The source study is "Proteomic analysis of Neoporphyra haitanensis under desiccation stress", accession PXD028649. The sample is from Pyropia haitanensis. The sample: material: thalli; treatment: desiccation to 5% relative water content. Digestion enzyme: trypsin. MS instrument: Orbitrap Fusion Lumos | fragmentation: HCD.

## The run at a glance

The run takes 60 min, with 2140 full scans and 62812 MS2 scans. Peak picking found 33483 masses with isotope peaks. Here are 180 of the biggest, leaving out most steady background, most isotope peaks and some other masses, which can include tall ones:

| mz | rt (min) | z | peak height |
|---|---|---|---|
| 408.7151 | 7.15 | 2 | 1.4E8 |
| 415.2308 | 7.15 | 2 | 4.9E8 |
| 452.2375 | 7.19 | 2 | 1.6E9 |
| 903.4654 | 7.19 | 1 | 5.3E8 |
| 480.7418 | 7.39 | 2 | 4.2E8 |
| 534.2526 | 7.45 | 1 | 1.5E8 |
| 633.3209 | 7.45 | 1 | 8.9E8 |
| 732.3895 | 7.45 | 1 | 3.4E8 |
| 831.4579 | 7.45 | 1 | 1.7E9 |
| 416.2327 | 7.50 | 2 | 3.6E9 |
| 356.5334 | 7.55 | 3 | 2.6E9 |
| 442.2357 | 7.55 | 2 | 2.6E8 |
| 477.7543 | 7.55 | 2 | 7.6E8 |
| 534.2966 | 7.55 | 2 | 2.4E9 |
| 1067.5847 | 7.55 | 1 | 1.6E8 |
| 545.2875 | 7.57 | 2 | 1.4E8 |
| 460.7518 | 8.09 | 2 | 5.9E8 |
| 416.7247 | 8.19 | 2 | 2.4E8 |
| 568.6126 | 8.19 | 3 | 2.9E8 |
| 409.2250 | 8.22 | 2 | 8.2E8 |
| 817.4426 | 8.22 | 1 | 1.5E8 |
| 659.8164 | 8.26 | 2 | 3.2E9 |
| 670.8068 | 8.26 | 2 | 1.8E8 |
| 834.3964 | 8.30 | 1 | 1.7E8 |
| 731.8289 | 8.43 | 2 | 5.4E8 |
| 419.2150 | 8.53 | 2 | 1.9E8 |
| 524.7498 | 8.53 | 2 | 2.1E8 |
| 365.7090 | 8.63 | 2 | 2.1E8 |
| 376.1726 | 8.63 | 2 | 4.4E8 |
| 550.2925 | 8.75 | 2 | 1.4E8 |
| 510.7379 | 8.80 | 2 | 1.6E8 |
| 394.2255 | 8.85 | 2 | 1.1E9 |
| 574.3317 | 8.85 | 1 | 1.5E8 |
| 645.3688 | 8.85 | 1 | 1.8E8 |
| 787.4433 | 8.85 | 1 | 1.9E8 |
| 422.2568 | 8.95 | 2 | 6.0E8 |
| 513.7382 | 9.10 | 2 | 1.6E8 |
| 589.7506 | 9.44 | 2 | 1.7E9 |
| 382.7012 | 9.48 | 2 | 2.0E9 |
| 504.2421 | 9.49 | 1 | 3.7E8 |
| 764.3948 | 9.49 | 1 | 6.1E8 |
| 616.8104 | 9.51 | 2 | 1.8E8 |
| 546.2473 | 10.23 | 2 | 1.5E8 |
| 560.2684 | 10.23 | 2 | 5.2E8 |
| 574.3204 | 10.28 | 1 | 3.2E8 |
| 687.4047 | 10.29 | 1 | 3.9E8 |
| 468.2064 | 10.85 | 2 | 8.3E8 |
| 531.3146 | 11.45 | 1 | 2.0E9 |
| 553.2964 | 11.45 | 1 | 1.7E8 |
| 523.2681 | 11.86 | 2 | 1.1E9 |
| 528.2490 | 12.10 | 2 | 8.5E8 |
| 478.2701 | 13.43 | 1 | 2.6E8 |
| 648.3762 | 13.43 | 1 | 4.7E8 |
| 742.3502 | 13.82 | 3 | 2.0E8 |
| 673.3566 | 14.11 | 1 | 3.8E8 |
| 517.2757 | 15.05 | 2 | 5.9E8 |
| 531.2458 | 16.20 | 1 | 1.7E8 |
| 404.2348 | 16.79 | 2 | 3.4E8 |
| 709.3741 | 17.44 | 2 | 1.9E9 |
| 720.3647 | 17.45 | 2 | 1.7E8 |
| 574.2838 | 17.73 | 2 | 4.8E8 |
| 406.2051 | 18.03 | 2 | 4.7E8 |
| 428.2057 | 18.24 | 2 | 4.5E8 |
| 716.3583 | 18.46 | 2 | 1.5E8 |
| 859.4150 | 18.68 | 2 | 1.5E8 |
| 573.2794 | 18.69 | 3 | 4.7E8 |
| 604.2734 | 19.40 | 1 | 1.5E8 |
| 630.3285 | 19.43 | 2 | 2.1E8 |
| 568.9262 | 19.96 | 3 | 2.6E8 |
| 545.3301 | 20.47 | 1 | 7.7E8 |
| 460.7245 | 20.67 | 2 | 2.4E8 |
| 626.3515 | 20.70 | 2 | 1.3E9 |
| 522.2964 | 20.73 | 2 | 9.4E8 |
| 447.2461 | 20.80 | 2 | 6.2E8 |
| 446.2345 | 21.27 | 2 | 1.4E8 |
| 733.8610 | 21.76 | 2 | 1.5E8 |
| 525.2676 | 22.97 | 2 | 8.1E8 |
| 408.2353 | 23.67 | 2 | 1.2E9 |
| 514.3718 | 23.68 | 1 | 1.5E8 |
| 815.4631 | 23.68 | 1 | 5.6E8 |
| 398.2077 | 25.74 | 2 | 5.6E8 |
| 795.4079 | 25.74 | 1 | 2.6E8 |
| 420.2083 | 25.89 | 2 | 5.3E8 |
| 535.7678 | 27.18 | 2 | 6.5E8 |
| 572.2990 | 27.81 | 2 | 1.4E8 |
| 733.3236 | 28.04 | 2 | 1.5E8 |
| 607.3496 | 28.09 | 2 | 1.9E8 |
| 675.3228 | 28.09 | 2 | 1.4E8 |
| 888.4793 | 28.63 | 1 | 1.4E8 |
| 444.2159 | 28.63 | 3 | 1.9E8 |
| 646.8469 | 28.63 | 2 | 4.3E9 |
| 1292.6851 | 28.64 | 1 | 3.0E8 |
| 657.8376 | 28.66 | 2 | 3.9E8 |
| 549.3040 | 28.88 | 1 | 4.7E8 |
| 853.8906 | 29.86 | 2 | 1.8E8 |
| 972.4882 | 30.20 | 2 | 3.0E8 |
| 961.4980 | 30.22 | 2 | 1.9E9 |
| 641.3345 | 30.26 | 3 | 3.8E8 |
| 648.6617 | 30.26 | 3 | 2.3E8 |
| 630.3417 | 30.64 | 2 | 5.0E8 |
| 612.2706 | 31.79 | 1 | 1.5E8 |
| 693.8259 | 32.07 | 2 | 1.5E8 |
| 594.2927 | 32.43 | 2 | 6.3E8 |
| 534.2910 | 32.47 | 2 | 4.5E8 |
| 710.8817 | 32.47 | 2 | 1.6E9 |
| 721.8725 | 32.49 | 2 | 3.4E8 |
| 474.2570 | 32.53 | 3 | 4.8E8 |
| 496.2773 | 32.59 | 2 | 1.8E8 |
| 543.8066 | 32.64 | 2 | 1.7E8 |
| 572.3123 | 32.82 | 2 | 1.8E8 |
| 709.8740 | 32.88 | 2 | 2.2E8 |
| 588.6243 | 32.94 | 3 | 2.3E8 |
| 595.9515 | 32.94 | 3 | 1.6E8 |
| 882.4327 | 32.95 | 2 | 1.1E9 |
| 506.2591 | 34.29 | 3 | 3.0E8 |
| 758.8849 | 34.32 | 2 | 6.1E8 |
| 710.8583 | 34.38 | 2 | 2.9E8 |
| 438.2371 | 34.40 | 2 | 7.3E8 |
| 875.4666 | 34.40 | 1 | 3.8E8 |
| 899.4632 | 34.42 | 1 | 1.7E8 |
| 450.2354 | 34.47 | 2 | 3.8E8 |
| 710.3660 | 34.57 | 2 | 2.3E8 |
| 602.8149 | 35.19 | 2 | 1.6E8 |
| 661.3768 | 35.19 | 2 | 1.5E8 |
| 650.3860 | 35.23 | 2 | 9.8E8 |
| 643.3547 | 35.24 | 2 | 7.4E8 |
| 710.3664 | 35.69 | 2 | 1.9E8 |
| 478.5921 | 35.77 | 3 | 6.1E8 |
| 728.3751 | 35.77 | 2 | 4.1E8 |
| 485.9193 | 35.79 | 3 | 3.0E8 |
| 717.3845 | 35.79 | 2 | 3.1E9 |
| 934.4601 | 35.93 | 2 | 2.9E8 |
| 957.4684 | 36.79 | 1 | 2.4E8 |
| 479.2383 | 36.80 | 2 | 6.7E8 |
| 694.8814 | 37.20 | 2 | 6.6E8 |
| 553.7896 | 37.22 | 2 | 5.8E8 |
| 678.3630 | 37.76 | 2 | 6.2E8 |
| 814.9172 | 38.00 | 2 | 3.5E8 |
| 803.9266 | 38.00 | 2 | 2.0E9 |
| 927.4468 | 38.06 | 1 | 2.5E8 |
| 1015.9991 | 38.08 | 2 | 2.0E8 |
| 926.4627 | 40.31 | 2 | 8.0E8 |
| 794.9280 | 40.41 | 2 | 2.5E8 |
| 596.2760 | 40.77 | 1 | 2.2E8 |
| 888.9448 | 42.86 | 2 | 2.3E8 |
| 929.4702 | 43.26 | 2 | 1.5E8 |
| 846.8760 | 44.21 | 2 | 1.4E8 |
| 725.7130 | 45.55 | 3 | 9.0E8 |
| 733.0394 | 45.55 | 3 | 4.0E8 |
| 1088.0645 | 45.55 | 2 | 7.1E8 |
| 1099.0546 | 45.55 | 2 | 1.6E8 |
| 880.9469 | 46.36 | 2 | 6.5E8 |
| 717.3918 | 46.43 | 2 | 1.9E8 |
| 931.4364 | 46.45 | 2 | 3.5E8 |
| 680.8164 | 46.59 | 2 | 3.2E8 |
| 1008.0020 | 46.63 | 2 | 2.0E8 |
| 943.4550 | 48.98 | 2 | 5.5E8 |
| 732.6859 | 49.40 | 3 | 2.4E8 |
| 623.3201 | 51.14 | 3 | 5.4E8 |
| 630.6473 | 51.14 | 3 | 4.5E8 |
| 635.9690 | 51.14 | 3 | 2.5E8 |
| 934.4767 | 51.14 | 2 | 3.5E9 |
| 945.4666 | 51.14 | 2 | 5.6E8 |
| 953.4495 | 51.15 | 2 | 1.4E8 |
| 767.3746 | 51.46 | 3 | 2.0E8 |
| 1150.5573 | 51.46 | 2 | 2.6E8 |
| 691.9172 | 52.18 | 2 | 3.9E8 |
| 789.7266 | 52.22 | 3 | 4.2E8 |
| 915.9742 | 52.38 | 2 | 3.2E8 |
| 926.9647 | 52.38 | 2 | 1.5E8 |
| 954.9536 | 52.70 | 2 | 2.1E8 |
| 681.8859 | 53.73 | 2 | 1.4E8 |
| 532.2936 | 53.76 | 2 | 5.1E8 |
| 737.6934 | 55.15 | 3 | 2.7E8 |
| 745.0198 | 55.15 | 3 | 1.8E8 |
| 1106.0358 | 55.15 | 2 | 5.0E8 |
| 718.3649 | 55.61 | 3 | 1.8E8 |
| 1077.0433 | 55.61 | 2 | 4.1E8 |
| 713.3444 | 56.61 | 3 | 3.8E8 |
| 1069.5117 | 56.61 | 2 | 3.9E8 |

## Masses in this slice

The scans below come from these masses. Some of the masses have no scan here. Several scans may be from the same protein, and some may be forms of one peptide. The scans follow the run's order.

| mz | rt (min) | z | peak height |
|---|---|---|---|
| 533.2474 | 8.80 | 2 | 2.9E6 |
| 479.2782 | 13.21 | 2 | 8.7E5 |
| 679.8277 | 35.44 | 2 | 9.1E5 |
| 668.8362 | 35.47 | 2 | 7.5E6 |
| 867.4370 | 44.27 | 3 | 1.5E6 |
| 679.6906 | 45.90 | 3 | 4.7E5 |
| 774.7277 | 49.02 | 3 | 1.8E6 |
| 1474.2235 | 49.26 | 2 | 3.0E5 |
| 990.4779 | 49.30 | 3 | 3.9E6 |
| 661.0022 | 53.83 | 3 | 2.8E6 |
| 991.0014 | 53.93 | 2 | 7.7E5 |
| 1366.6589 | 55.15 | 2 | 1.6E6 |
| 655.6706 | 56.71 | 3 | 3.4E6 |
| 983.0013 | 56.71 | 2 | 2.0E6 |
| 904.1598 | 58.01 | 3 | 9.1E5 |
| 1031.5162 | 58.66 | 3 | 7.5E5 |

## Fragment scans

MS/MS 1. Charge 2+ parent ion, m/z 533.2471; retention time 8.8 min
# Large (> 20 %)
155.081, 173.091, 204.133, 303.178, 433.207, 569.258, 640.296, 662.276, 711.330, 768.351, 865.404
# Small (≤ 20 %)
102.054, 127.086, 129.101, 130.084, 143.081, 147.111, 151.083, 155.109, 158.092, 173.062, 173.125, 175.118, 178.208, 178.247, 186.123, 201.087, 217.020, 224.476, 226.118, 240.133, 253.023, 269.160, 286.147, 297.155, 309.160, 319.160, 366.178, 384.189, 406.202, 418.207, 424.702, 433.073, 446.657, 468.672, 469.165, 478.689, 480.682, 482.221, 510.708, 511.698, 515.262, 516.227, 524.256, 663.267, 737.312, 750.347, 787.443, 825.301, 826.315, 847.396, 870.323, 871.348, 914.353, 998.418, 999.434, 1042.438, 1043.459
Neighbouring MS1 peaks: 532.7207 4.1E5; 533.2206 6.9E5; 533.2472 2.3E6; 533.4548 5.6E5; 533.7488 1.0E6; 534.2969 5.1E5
Candidates, best first:
1. AEPGAASYDGK	0.99
From: Uncharacterized protein (I4F81_006119, A0ACC3C015, Pyropia yezoensis)
Fragment matches:
m/z 102.054: Imm-E
m/z 127.086: int(PG-CO)
m/z 129.101: y1-H2O+
m/z 130.084: y1-NH3+
m/z 143.081: int(AA)
m/z 147.111: y1+
m/z 155.081: int(PG)
m/z 173.091: a2+
m/z 186.123: y2-H2O+
m/z 201.087: b2+
m/z 204.133: y2+
m/z 226.118: int(PGA)
m/z 297.155: int(PGAA)
m/z 319.160: y3+
m/z 384.189: int(PGAAS)
m/z 433.207: y9++
m/z 482.221: y4+
m/z 569.258: y5+
m/z 640.296: y6+
m/z 711.330: y7+
m/z 750.347: y8-H2O+
m/z 768.351: y8+
m/z 847.396: y9-H2O+
m/z 865.404: y9+

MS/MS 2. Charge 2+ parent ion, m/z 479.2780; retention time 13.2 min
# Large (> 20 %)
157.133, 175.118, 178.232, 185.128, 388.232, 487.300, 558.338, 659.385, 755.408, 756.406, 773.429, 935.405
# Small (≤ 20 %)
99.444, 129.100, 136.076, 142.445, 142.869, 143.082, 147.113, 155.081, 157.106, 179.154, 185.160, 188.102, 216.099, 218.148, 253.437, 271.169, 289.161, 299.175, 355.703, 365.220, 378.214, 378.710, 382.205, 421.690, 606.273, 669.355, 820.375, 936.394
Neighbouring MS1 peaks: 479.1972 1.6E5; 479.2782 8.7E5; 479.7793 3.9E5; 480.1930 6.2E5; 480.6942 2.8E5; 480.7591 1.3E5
Candidates, best first:
1. ALNTAVVNR	0.99
From: Uncharacterized protein (I4F81_010555, A0ACC3CDM9, Pyropia yezoensis)
Fragment matches:
m/z 157.133: a2+
m/z 175.118: y1+
m/z 185.128: b2+
m/z 188.102: int(NT-CO)
m/z 216.099: int(NT)
m/z 289.161: y2+
m/z 299.175: b3+
m/z 378.214: y7-H2O++
m/z 378.710: y7-NH3++
m/z 382.205: b4-H2O+
m/z 388.232: y3+
m/z 487.300: y4+
m/z 558.338: y5+
m/z 659.385: y6+
m/z 755.408: y7-H2O+
m/z 756.406: y7-NH3+
m/z 773.429: y7+

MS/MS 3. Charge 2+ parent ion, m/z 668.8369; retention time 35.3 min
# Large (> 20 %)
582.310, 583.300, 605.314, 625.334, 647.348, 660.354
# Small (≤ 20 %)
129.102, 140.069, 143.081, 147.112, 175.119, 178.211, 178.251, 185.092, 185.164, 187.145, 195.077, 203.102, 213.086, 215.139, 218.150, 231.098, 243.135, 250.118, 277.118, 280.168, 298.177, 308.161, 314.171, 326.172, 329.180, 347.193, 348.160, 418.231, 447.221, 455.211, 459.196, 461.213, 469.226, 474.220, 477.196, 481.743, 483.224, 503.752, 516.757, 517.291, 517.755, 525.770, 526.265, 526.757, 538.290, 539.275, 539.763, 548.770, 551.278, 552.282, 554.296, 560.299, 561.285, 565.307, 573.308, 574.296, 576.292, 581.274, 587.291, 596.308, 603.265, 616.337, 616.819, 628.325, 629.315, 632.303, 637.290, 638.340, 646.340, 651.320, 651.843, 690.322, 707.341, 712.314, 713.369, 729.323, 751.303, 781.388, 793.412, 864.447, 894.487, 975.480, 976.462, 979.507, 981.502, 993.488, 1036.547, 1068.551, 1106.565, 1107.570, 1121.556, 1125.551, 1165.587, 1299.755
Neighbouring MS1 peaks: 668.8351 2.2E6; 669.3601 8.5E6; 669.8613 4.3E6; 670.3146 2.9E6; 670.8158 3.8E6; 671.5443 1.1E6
Candidates, best first:
1. ETIEAFEVAEAK	0.99
From: Uncharacterized protein (I4F81_006119, A0ACC3C015, Pyropia yezoensis)
Fragment matches:
m/z 129.102: y1-H2O+
m/z 147.112: y1+
m/z 203.102: a2+
m/z 213.086: b2-H2O+
m/z 218.150: y2+
m/z 231.098: b2+
m/z 326.172: b3-H2O+
m/z 329.180: y3-H2O+
m/z 347.193: y3+
m/z 418.231: y4+
m/z 455.211: b4-H2O+
m/z 628.325: y6-H2O+
m/z 629.315: y6-NH3+
m/z 646.340: y6+
m/z 793.412: y7+
m/z 864.447: y8+
m/z 975.480: y9-H2O+
m/z 976.462: y9-NH3+
m/z 993.488: y9+
m/z 1106.565: y10+
m/z 1107.570: y10+ 13C

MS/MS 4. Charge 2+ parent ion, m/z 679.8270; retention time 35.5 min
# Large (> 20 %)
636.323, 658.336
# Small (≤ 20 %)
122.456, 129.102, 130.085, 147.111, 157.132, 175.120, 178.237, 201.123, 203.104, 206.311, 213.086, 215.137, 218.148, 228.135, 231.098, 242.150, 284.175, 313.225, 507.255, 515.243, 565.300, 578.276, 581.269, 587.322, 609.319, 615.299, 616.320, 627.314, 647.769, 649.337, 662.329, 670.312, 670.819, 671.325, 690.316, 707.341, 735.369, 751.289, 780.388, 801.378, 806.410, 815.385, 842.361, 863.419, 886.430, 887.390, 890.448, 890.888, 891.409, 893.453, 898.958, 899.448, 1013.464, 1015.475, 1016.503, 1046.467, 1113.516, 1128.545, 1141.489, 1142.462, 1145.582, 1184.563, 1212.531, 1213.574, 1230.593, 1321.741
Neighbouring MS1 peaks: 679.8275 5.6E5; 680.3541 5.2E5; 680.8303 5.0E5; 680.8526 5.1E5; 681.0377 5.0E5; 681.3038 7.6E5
Against scan 3, this peptide measures about 21.98 Da heavier. The peaks in common include that scan's b2+, y1+ and y2+. Moved by the same mass: that scan's y7+ to 815.385, y8+ to 886.430, y9+ to 1015.475, y10+ to 1128.545.
Candidates, best first:
1. ETIEAFEVAEAK and a sodium ion in place of a proton (+21.982 Da), position not fixed by the fragments	0.90
From: Uncharacterized protein (I4F81_006119, A0ACC3C015, Pyropia yezoensis)
Fragment matches:
m/z 129.102: y1-H2O+
m/z 130.085: y1-NH3+
m/z 147.111: y1+
m/z 201.123: y2-NH3+
m/z 203.104: a2+
m/z 213.086: b2-H2O+
m/z 218.148: y2+
m/z 231.098: b2+
m/z 615.299: y11++
m/z 670.819: precursor-H2O++
m/z 671.325: precursor-H2O++ 13C
m/z 815.385: y7+
m/z 886.430: y8+
m/z 1015.475: y9+
m/z 1128.545: y10+
m/z 1141.489: b10+
m/z 1212.531: b11+

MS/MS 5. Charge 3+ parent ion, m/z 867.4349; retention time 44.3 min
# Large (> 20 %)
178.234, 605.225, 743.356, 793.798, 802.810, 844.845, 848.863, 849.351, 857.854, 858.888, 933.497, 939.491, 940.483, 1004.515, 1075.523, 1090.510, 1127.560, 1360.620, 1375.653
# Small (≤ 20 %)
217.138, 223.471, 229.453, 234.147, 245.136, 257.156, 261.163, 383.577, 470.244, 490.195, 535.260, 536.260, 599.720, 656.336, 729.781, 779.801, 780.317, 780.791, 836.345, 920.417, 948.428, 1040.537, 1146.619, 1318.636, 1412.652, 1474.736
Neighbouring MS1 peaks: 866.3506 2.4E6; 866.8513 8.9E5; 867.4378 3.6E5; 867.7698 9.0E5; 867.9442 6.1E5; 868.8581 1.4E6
Candidates, best first:
1. IKPYNDDPFVGNLSTPVSTSSFSK	0.90
From: Photosystem I reaction center subunit XI (psaL, M9PQN2, Pyropia haitanensis)
Fragment matches:
m/z 234.147: y2+
m/z 470.244: y9++
m/z 490.195: int(PYND)
m/z 605.225: int(PYNDD)
m/z 656.336: y6+
m/z 743.356: y7+
m/z 939.491: y9+
m/z 1040.537: y10+
m/z 1090.510: b9+
m/z 1127.560: y11+

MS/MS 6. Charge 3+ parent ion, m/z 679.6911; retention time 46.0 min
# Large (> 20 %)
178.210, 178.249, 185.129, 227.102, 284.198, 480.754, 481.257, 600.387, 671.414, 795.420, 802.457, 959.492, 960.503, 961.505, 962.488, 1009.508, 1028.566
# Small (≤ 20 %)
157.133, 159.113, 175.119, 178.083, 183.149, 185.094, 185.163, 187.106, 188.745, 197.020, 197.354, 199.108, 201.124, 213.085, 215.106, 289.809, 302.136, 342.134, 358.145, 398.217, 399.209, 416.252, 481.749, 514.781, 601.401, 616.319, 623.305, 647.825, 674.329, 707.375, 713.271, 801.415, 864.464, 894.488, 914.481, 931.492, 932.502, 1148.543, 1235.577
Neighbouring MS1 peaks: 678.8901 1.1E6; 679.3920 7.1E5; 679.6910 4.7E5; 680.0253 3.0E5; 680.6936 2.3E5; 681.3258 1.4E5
Candidates, best first:
1. AGNRPLADVDPEMAALIQR	0.99
From: glycine hydroxymethyltransferase (A0A344TB00, Pyropia haitanensis)
Fragment matches:
m/z 175.119: y1+
m/z 358.145: int(PEM)
m/z 399.209: b4+
m/z 514.781: y9++
m/z 600.387: y5+
m/z 671.414: y6+
m/z 795.420: b8+
m/z 802.457: y7+
m/z 894.488: b9+
m/z 914.481: y8-NH3+
m/z 931.492: y8+
m/z 932.502: y8+ 13C
m/z 1009.508: b10+
m/z 1028.566: y9+
m/z 1235.577: b12+

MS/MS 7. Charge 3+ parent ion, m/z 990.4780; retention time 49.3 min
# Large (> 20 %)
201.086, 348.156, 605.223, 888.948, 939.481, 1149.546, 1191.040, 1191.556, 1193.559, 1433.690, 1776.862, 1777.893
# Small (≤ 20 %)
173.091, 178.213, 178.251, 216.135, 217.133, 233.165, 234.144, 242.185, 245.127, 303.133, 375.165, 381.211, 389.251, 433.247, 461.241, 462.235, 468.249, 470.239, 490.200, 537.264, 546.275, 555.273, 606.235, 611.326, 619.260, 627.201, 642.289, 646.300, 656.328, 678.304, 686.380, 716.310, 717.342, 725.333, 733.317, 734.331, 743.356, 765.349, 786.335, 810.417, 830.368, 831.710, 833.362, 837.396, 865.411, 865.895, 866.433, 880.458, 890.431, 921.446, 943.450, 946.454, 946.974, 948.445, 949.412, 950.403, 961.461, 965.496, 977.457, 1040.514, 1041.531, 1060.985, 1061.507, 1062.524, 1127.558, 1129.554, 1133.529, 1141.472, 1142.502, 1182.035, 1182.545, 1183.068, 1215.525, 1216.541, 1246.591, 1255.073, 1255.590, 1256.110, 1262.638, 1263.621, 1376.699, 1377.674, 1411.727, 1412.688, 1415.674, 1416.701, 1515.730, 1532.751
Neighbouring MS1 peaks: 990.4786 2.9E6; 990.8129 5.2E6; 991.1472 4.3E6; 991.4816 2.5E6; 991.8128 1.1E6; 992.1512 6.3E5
Candidates, best first: unknown

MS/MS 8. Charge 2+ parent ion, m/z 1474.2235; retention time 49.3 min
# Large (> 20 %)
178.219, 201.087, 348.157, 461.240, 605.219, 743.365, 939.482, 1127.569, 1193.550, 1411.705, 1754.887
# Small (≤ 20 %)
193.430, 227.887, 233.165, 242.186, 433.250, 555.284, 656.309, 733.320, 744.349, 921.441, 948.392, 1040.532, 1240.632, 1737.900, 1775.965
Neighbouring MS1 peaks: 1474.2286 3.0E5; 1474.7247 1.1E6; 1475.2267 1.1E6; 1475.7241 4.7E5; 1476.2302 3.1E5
Compared with scan 5, the neutral mass is about 347.15 Da heavier. Shared peaks include scan 5's y7+, y9+, y10+ and y11+.
Candidates, best first:
1. AEFIKPYNDDPFVGNLSTPVSTSSFSK	0.90
From: Photosystem I reaction center subunit XI (psaL, M9PQN2, Pyropia haitanensis)
Fragment matches:
m/z 201.087: b2+
m/z 242.186: int(IK)
m/z 348.157: b3+
m/z 461.240: b4+
m/z 555.284: y5+
m/z 605.219: int(PYNDD)
m/z 743.365: y7+
m/z 939.482: y9+
m/z 1040.532: y10+
m/z 1127.569: y11+
m/z 1193.550: b10+
m/z 1240.632: y12+
m/z 1411.705: y14+
m/z 1737.900: y17-NH3+
m/z 1754.887: y17+

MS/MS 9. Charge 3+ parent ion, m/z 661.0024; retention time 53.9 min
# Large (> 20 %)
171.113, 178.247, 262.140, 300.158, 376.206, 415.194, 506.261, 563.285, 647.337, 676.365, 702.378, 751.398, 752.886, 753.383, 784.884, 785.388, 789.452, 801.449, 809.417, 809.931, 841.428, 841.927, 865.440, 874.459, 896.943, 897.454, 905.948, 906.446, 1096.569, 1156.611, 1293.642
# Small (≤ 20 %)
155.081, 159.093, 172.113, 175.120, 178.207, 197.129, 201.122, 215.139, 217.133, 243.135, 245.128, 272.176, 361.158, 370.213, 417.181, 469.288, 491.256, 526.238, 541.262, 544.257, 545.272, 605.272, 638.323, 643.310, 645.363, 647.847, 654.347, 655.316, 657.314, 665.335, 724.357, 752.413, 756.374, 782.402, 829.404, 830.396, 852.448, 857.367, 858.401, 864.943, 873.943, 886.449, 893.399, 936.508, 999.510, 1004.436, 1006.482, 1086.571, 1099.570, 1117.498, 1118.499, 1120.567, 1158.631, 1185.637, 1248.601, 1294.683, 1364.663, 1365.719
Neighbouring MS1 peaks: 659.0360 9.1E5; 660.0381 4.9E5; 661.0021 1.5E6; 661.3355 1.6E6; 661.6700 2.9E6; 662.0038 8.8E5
Candidates, best first:
1. GLEIGM[+15.9949]AHGYFLIGPFDK	0.99
From: Photosystem I reaction center subunit XI (psaL, M9PQN2, Pyropia haitanensis)
Fragment matches:
m/z 171.113: b2+
m/z 262.140: y2+
m/z 300.158: b3+
m/z 417.181: int(GPFD)
m/z 506.261: y4+
m/z 545.272: y5-H2O+
m/z 563.285: y5+
m/z 638.323: y11-H2O++
m/z 647.337: y11++
m/z 655.316: precursor-NH3+++
m/z 676.365: y6+
m/z 752.886: y14-CH4SO++
m/z 753.383: y14-CH4SO++ 13C
m/z 756.374: y13++
m/z 784.884: y14++
m/z 785.388: y14++ 13C
m/z 789.452: y7+
m/z 841.428: y15++
m/z 841.927: y15++ 13C
m/z 873.943: y16-CH4SO++
m/z 896.943: y16-H2O++
m/z 905.948: y16++
m/z 906.446: y16++ 13C
m/z 936.508: y8+
m/z 1099.570: y9+
m/z 1156.611: y10+

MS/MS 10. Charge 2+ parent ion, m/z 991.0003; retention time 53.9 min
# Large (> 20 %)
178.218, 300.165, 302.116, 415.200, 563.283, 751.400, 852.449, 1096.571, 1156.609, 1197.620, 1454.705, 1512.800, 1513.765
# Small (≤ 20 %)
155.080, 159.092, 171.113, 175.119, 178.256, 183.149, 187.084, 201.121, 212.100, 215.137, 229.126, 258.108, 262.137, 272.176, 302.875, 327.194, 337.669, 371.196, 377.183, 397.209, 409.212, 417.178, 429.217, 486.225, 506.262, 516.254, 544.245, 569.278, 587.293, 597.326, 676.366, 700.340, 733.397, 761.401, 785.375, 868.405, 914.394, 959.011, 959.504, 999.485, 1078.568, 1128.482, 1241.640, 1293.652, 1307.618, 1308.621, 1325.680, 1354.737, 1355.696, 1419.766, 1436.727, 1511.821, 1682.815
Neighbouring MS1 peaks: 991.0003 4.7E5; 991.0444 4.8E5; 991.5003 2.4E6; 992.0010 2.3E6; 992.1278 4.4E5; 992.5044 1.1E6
The same neutral mass as scan 9, in a different charge state and at about the same time. Recurring here: that scan's b2+, y2+, y4+, y5+, y6+ and y10+.
Candidates, best first:
1. GLEIGM[+15.9949]AHGYFLIGPFDK	0.90
From: Photosystem I reaction center subunit XI (psaL, M9PQN2, Pyropia haitanensis)
Fragment matches:
m/z 171.113: b2+
m/z 262.137: y2+
m/z 409.212: y3+
m/z 506.262: y4+
m/z 563.283: y5+
m/z 676.366: y6+
m/z 1156.609: y10+
m/z 1241.640: b12-CH4SO+
m/z 1293.652: y11+
Further peaks fit a co-eluting peptide: IWDIEQTPFTPGSISYK, 2+, precursor 991.50. Ions: y3+ 397.209, b3+ 415.200, y5+ 597.326, y7+ 751.400, y8+ 852.449, y10+ 1096.571, y11+ 1197.620, y12+ 1325.680

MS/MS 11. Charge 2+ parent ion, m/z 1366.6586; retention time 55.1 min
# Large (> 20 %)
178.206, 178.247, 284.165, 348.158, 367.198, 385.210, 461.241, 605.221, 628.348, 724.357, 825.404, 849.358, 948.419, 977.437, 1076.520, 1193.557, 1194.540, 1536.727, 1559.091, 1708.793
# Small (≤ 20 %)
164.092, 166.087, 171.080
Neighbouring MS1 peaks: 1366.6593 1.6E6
Against scan 8, this peptide measures about 215.13 Da lighter. The peaks in common include scan 8's b3+, b4+ and b10+. Shifted by that mass: scan 8's y9+ to 724.357 (y7+ here), y10+ to 825.404 (y8+ here).
Candidates, best first:
1. AEFIKPYNDDPFVGNLSTPVSTSSF	0.90
From: Photosystem I reaction center subunit XI (psaL, M9PQN2, Pyropia haitanensis)
Fragment matches:
m/z 166.087: y1+
m/z 348.158: b3+
m/z 385.210: int(STPV)
m/z 461.241: b4+
m/z 605.221: int(PYNDD)
m/z 628.348: int(PFVGNL)
m/z 724.357: y7+
m/z 825.404: y8+
m/z 1193.557: b10+
m/z 1536.727: b13+

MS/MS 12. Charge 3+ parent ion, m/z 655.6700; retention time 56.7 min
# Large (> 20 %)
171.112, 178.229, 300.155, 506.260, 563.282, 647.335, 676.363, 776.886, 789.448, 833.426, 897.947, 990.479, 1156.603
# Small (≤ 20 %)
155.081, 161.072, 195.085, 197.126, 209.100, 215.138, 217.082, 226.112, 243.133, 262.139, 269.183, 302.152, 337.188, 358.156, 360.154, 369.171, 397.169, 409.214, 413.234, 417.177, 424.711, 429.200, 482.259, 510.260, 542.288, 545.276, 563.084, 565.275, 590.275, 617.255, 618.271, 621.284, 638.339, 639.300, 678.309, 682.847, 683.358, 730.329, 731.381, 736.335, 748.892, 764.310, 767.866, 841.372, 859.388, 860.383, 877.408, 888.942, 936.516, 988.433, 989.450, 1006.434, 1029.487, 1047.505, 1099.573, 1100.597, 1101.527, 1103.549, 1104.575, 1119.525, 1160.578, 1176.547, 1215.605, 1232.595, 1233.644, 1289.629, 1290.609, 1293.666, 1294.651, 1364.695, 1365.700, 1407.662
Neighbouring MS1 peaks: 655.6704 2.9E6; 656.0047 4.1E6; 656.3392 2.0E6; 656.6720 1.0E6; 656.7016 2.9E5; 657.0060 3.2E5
Relative to scan 9, this peptide measures about 16.00 Da lighter. Shared peaks include scan 9's y4+, y5+, y6+, y7+, y8+, y9+, y10+ and y11++. Shifted by that mass, divided by the ion's charge: scan 9's y14++ to 776.886, y15++ to 833.426, y16++ to 897.947.
Candidates, best first:
1. GLEIGMAHGYFLIGPFDK	0.99
From: Photosystem I reaction center subunit XI (psaL, M9PQN2, Pyropia haitanensis)
Fragment matches:
m/z 155.081: int(GP)
m/z 171.112: b2+
m/z 215.138: int(LE-CO)
m/z 243.133: int(LE)
m/z 262.139: y2+
m/z 300.155: b3+
m/z 302.152: int(IGM)
m/z 360.154: int(PFD)
m/z 409.214: y3+
m/z 413.234: b4+
m/z 417.177: int(GPFD)
m/z 424.711: b9-H2O++
m/z 506.260: y4+
m/z 545.276: y5-H2O+
m/z 563.282: y5+
m/z 647.335: y11++
m/z 676.363: y6+
m/z 682.847: y12++
m/z 776.886: y14++
m/z 789.448: y7+
m/z 833.426: y15++
m/z 888.942: y16-H2O++
m/z 897.947: y16++
m/z 936.516: y8+
m/z 1029.487: b10+
m/z 1099.573: y9+
m/z 1156.603: y10+
m/z 1176.547: b11+
m/z 1289.629: b12+
m/z 1293.666: y11+
m/z 1364.695: y12+
m/z 1365.700: y12+ 13C

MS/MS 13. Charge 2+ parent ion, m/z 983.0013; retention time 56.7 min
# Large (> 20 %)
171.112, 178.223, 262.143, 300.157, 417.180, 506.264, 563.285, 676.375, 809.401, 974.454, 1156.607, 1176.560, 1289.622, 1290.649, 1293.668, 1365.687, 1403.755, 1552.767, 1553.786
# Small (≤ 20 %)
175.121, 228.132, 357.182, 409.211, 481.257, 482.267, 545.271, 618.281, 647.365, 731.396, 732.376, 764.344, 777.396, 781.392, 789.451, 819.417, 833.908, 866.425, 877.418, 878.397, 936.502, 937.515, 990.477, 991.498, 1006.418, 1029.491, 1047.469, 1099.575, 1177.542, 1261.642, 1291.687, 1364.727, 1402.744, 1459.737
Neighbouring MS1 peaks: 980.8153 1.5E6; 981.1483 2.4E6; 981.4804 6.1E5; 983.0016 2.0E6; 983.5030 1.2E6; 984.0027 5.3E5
The same neutral mass as scan 12, in a different charge state and at about the same time. The peaks in common include that scan's y4+, y5+, y6+, y7+, y8+, y9+, y10+ and y11+.
Candidates, best first:
1. GLEIGMAHGYFLIGPFDK	0.99
From: Photosystem I reaction center subunit XI (psaL, M9PQN2, Pyropia haitanensis)
Fragment matches:
m/z 171.112: b2+
m/z 262.143: y2+
m/z 300.157: b3+
m/z 409.211: y3+
m/z 417.180: int(GPFD)
m/z 506.264: y4+
m/z 545.271: y5-H2O+
m/z 563.285: y5+
m/z 676.375: y6+
m/z 789.451: y7+
m/z 809.401: b8+
m/z 866.425: b9+
m/z 936.502: y8+
m/z 1029.491: b10+
m/z 1099.575: y9+
m/z 1156.607: y10+
m/z 1176.560: b11+
m/z 1261.642: a12+
m/z 1289.622: b12+
m/z 1293.668: y11+
m/z 1364.727: y12+
m/z 1402.744: b13+
m/z 1403.755: b13+ 13C
m/z 1459.737: b14+
m/z 1552.767: y14+

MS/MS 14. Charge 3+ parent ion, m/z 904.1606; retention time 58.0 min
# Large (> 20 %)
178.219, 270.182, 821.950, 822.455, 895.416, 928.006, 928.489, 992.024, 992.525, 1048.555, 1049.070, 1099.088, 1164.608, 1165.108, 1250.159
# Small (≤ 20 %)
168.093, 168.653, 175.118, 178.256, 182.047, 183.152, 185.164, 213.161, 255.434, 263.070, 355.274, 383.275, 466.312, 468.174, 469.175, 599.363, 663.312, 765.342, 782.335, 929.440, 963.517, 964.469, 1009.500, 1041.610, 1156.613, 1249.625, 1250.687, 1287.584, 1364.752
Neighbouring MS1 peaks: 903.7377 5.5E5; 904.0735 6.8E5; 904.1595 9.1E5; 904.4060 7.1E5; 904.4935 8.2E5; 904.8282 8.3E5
Candidates, best first: unassigned

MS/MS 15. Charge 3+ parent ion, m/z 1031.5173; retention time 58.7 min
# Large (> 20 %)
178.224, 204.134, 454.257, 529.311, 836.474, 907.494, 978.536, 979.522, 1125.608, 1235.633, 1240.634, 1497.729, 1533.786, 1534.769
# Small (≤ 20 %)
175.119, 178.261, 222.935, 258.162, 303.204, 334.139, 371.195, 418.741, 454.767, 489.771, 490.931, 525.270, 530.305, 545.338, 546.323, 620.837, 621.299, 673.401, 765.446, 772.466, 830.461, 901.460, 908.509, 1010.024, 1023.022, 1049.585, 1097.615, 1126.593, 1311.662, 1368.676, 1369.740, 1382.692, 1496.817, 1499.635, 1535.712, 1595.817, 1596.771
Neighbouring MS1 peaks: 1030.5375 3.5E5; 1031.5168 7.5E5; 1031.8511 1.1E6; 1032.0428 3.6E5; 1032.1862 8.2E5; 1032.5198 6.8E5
Candidates, best first:
1. TRPPEAIAAAFDAGQVDFGENYVQELVGK	0.99
From: Uncharacterized protein (I4F81_010555, A0ACC3CDM9, Pyropia yezoensis)
Fragment matches:
m/z 204.134: y2+
m/z 303.204: y3+
m/z 334.139: int(AFD)
m/z 371.195: int(QEL)
m/z 418.741: b8++
m/z 454.257: b9++
m/z 489.771: b10++
m/z 545.338: y5+
m/z 673.401: y6+
m/z 772.466: y7+
m/z 836.474: b8+
m/z 907.494: b9+
m/z 978.536: b10+
m/z 1097.615: a11+
m/z 1125.608: b11+
m/z 1235.633: y11+
m/z 1240.634: b12+
m/z 1311.662: b13+
m/z 1368.676: b14+
m/z 1382.692: y12+
m/z 1497.729: y13+
m/z 1595.817: b16+
m/z 1596.771: y14+

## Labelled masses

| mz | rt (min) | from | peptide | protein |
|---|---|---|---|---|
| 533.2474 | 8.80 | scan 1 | AEPGAASYDGK | Uncharacterized protein (A0ACC3C015) |
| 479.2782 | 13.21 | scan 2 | ALNTAVVNR | Uncharacterized protein (A0ACC3CDM9) |
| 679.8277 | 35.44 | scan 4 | ETIEAFEVAEAK with a sodium ion in place of a proton (+21.982 Da) (unlocalised) | Uncharacterized protein (A0ACC3C015) |
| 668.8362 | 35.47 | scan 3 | ETIEAFEVAEAK | Uncharacterized protein (A0ACC3C015) |
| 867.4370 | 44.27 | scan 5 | IKPYNDDPFVGNLSTPVSTSSFSK | psaL |
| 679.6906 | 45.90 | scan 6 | AGNRPLADVDPEMAALIQR | glycine hydroxymethyltransferase (A0A344TB00) |
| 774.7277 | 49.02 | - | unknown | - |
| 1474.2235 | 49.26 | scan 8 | AEFIKPYNDDPFVGNLSTPVSTSSFSK | psaL |
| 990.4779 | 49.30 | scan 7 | unknown | - |
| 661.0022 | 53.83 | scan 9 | GLEIGM[+15.9949]AHGYFLIGPFDK | psaL |
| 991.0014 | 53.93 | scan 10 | GLEIGM[+15.9949]AHGYFLIGPFDK | psaL |
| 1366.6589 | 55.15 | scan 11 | AEFIKPYNDDPFVGNLSTPVSTSSF | psaL |
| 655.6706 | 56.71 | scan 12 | GLEIGMAHGYFLIGPFDK | psaL |
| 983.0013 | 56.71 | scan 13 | GLEIGMAHGYFLIGPFDK | psaL |
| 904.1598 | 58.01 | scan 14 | unknown | - |
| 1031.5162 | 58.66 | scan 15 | TRPPEAIAAAFDAGQVDFGENYVQELVGK | Uncharacterized protein (A0ACC3CDM9) |

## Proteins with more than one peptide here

- Scans 1, 3 and 4: 2 peptides of Uncharacterized protein (I4F81_006119, A0ACC3C015, Pyropia yezoensis). These scans cover residues 23-34 and 50-60 of its 117 residues.
- Scans 2 and 15: 2 peptides of Uncharacterized protein (I4F81_010555, A0ACC3CDM9, Pyropia yezoensis). These scans cover residues 113-141 and 186-194 of its 334 residues.
- Scans 5, 8, 9, 10, 11, 12 and 13: 4 peptides of Photosystem I reaction center subunit XI (psaL, M9PQN2, Pyropia haitanensis). These scans cover residues 2-28 and 47-64 of its 153 residues.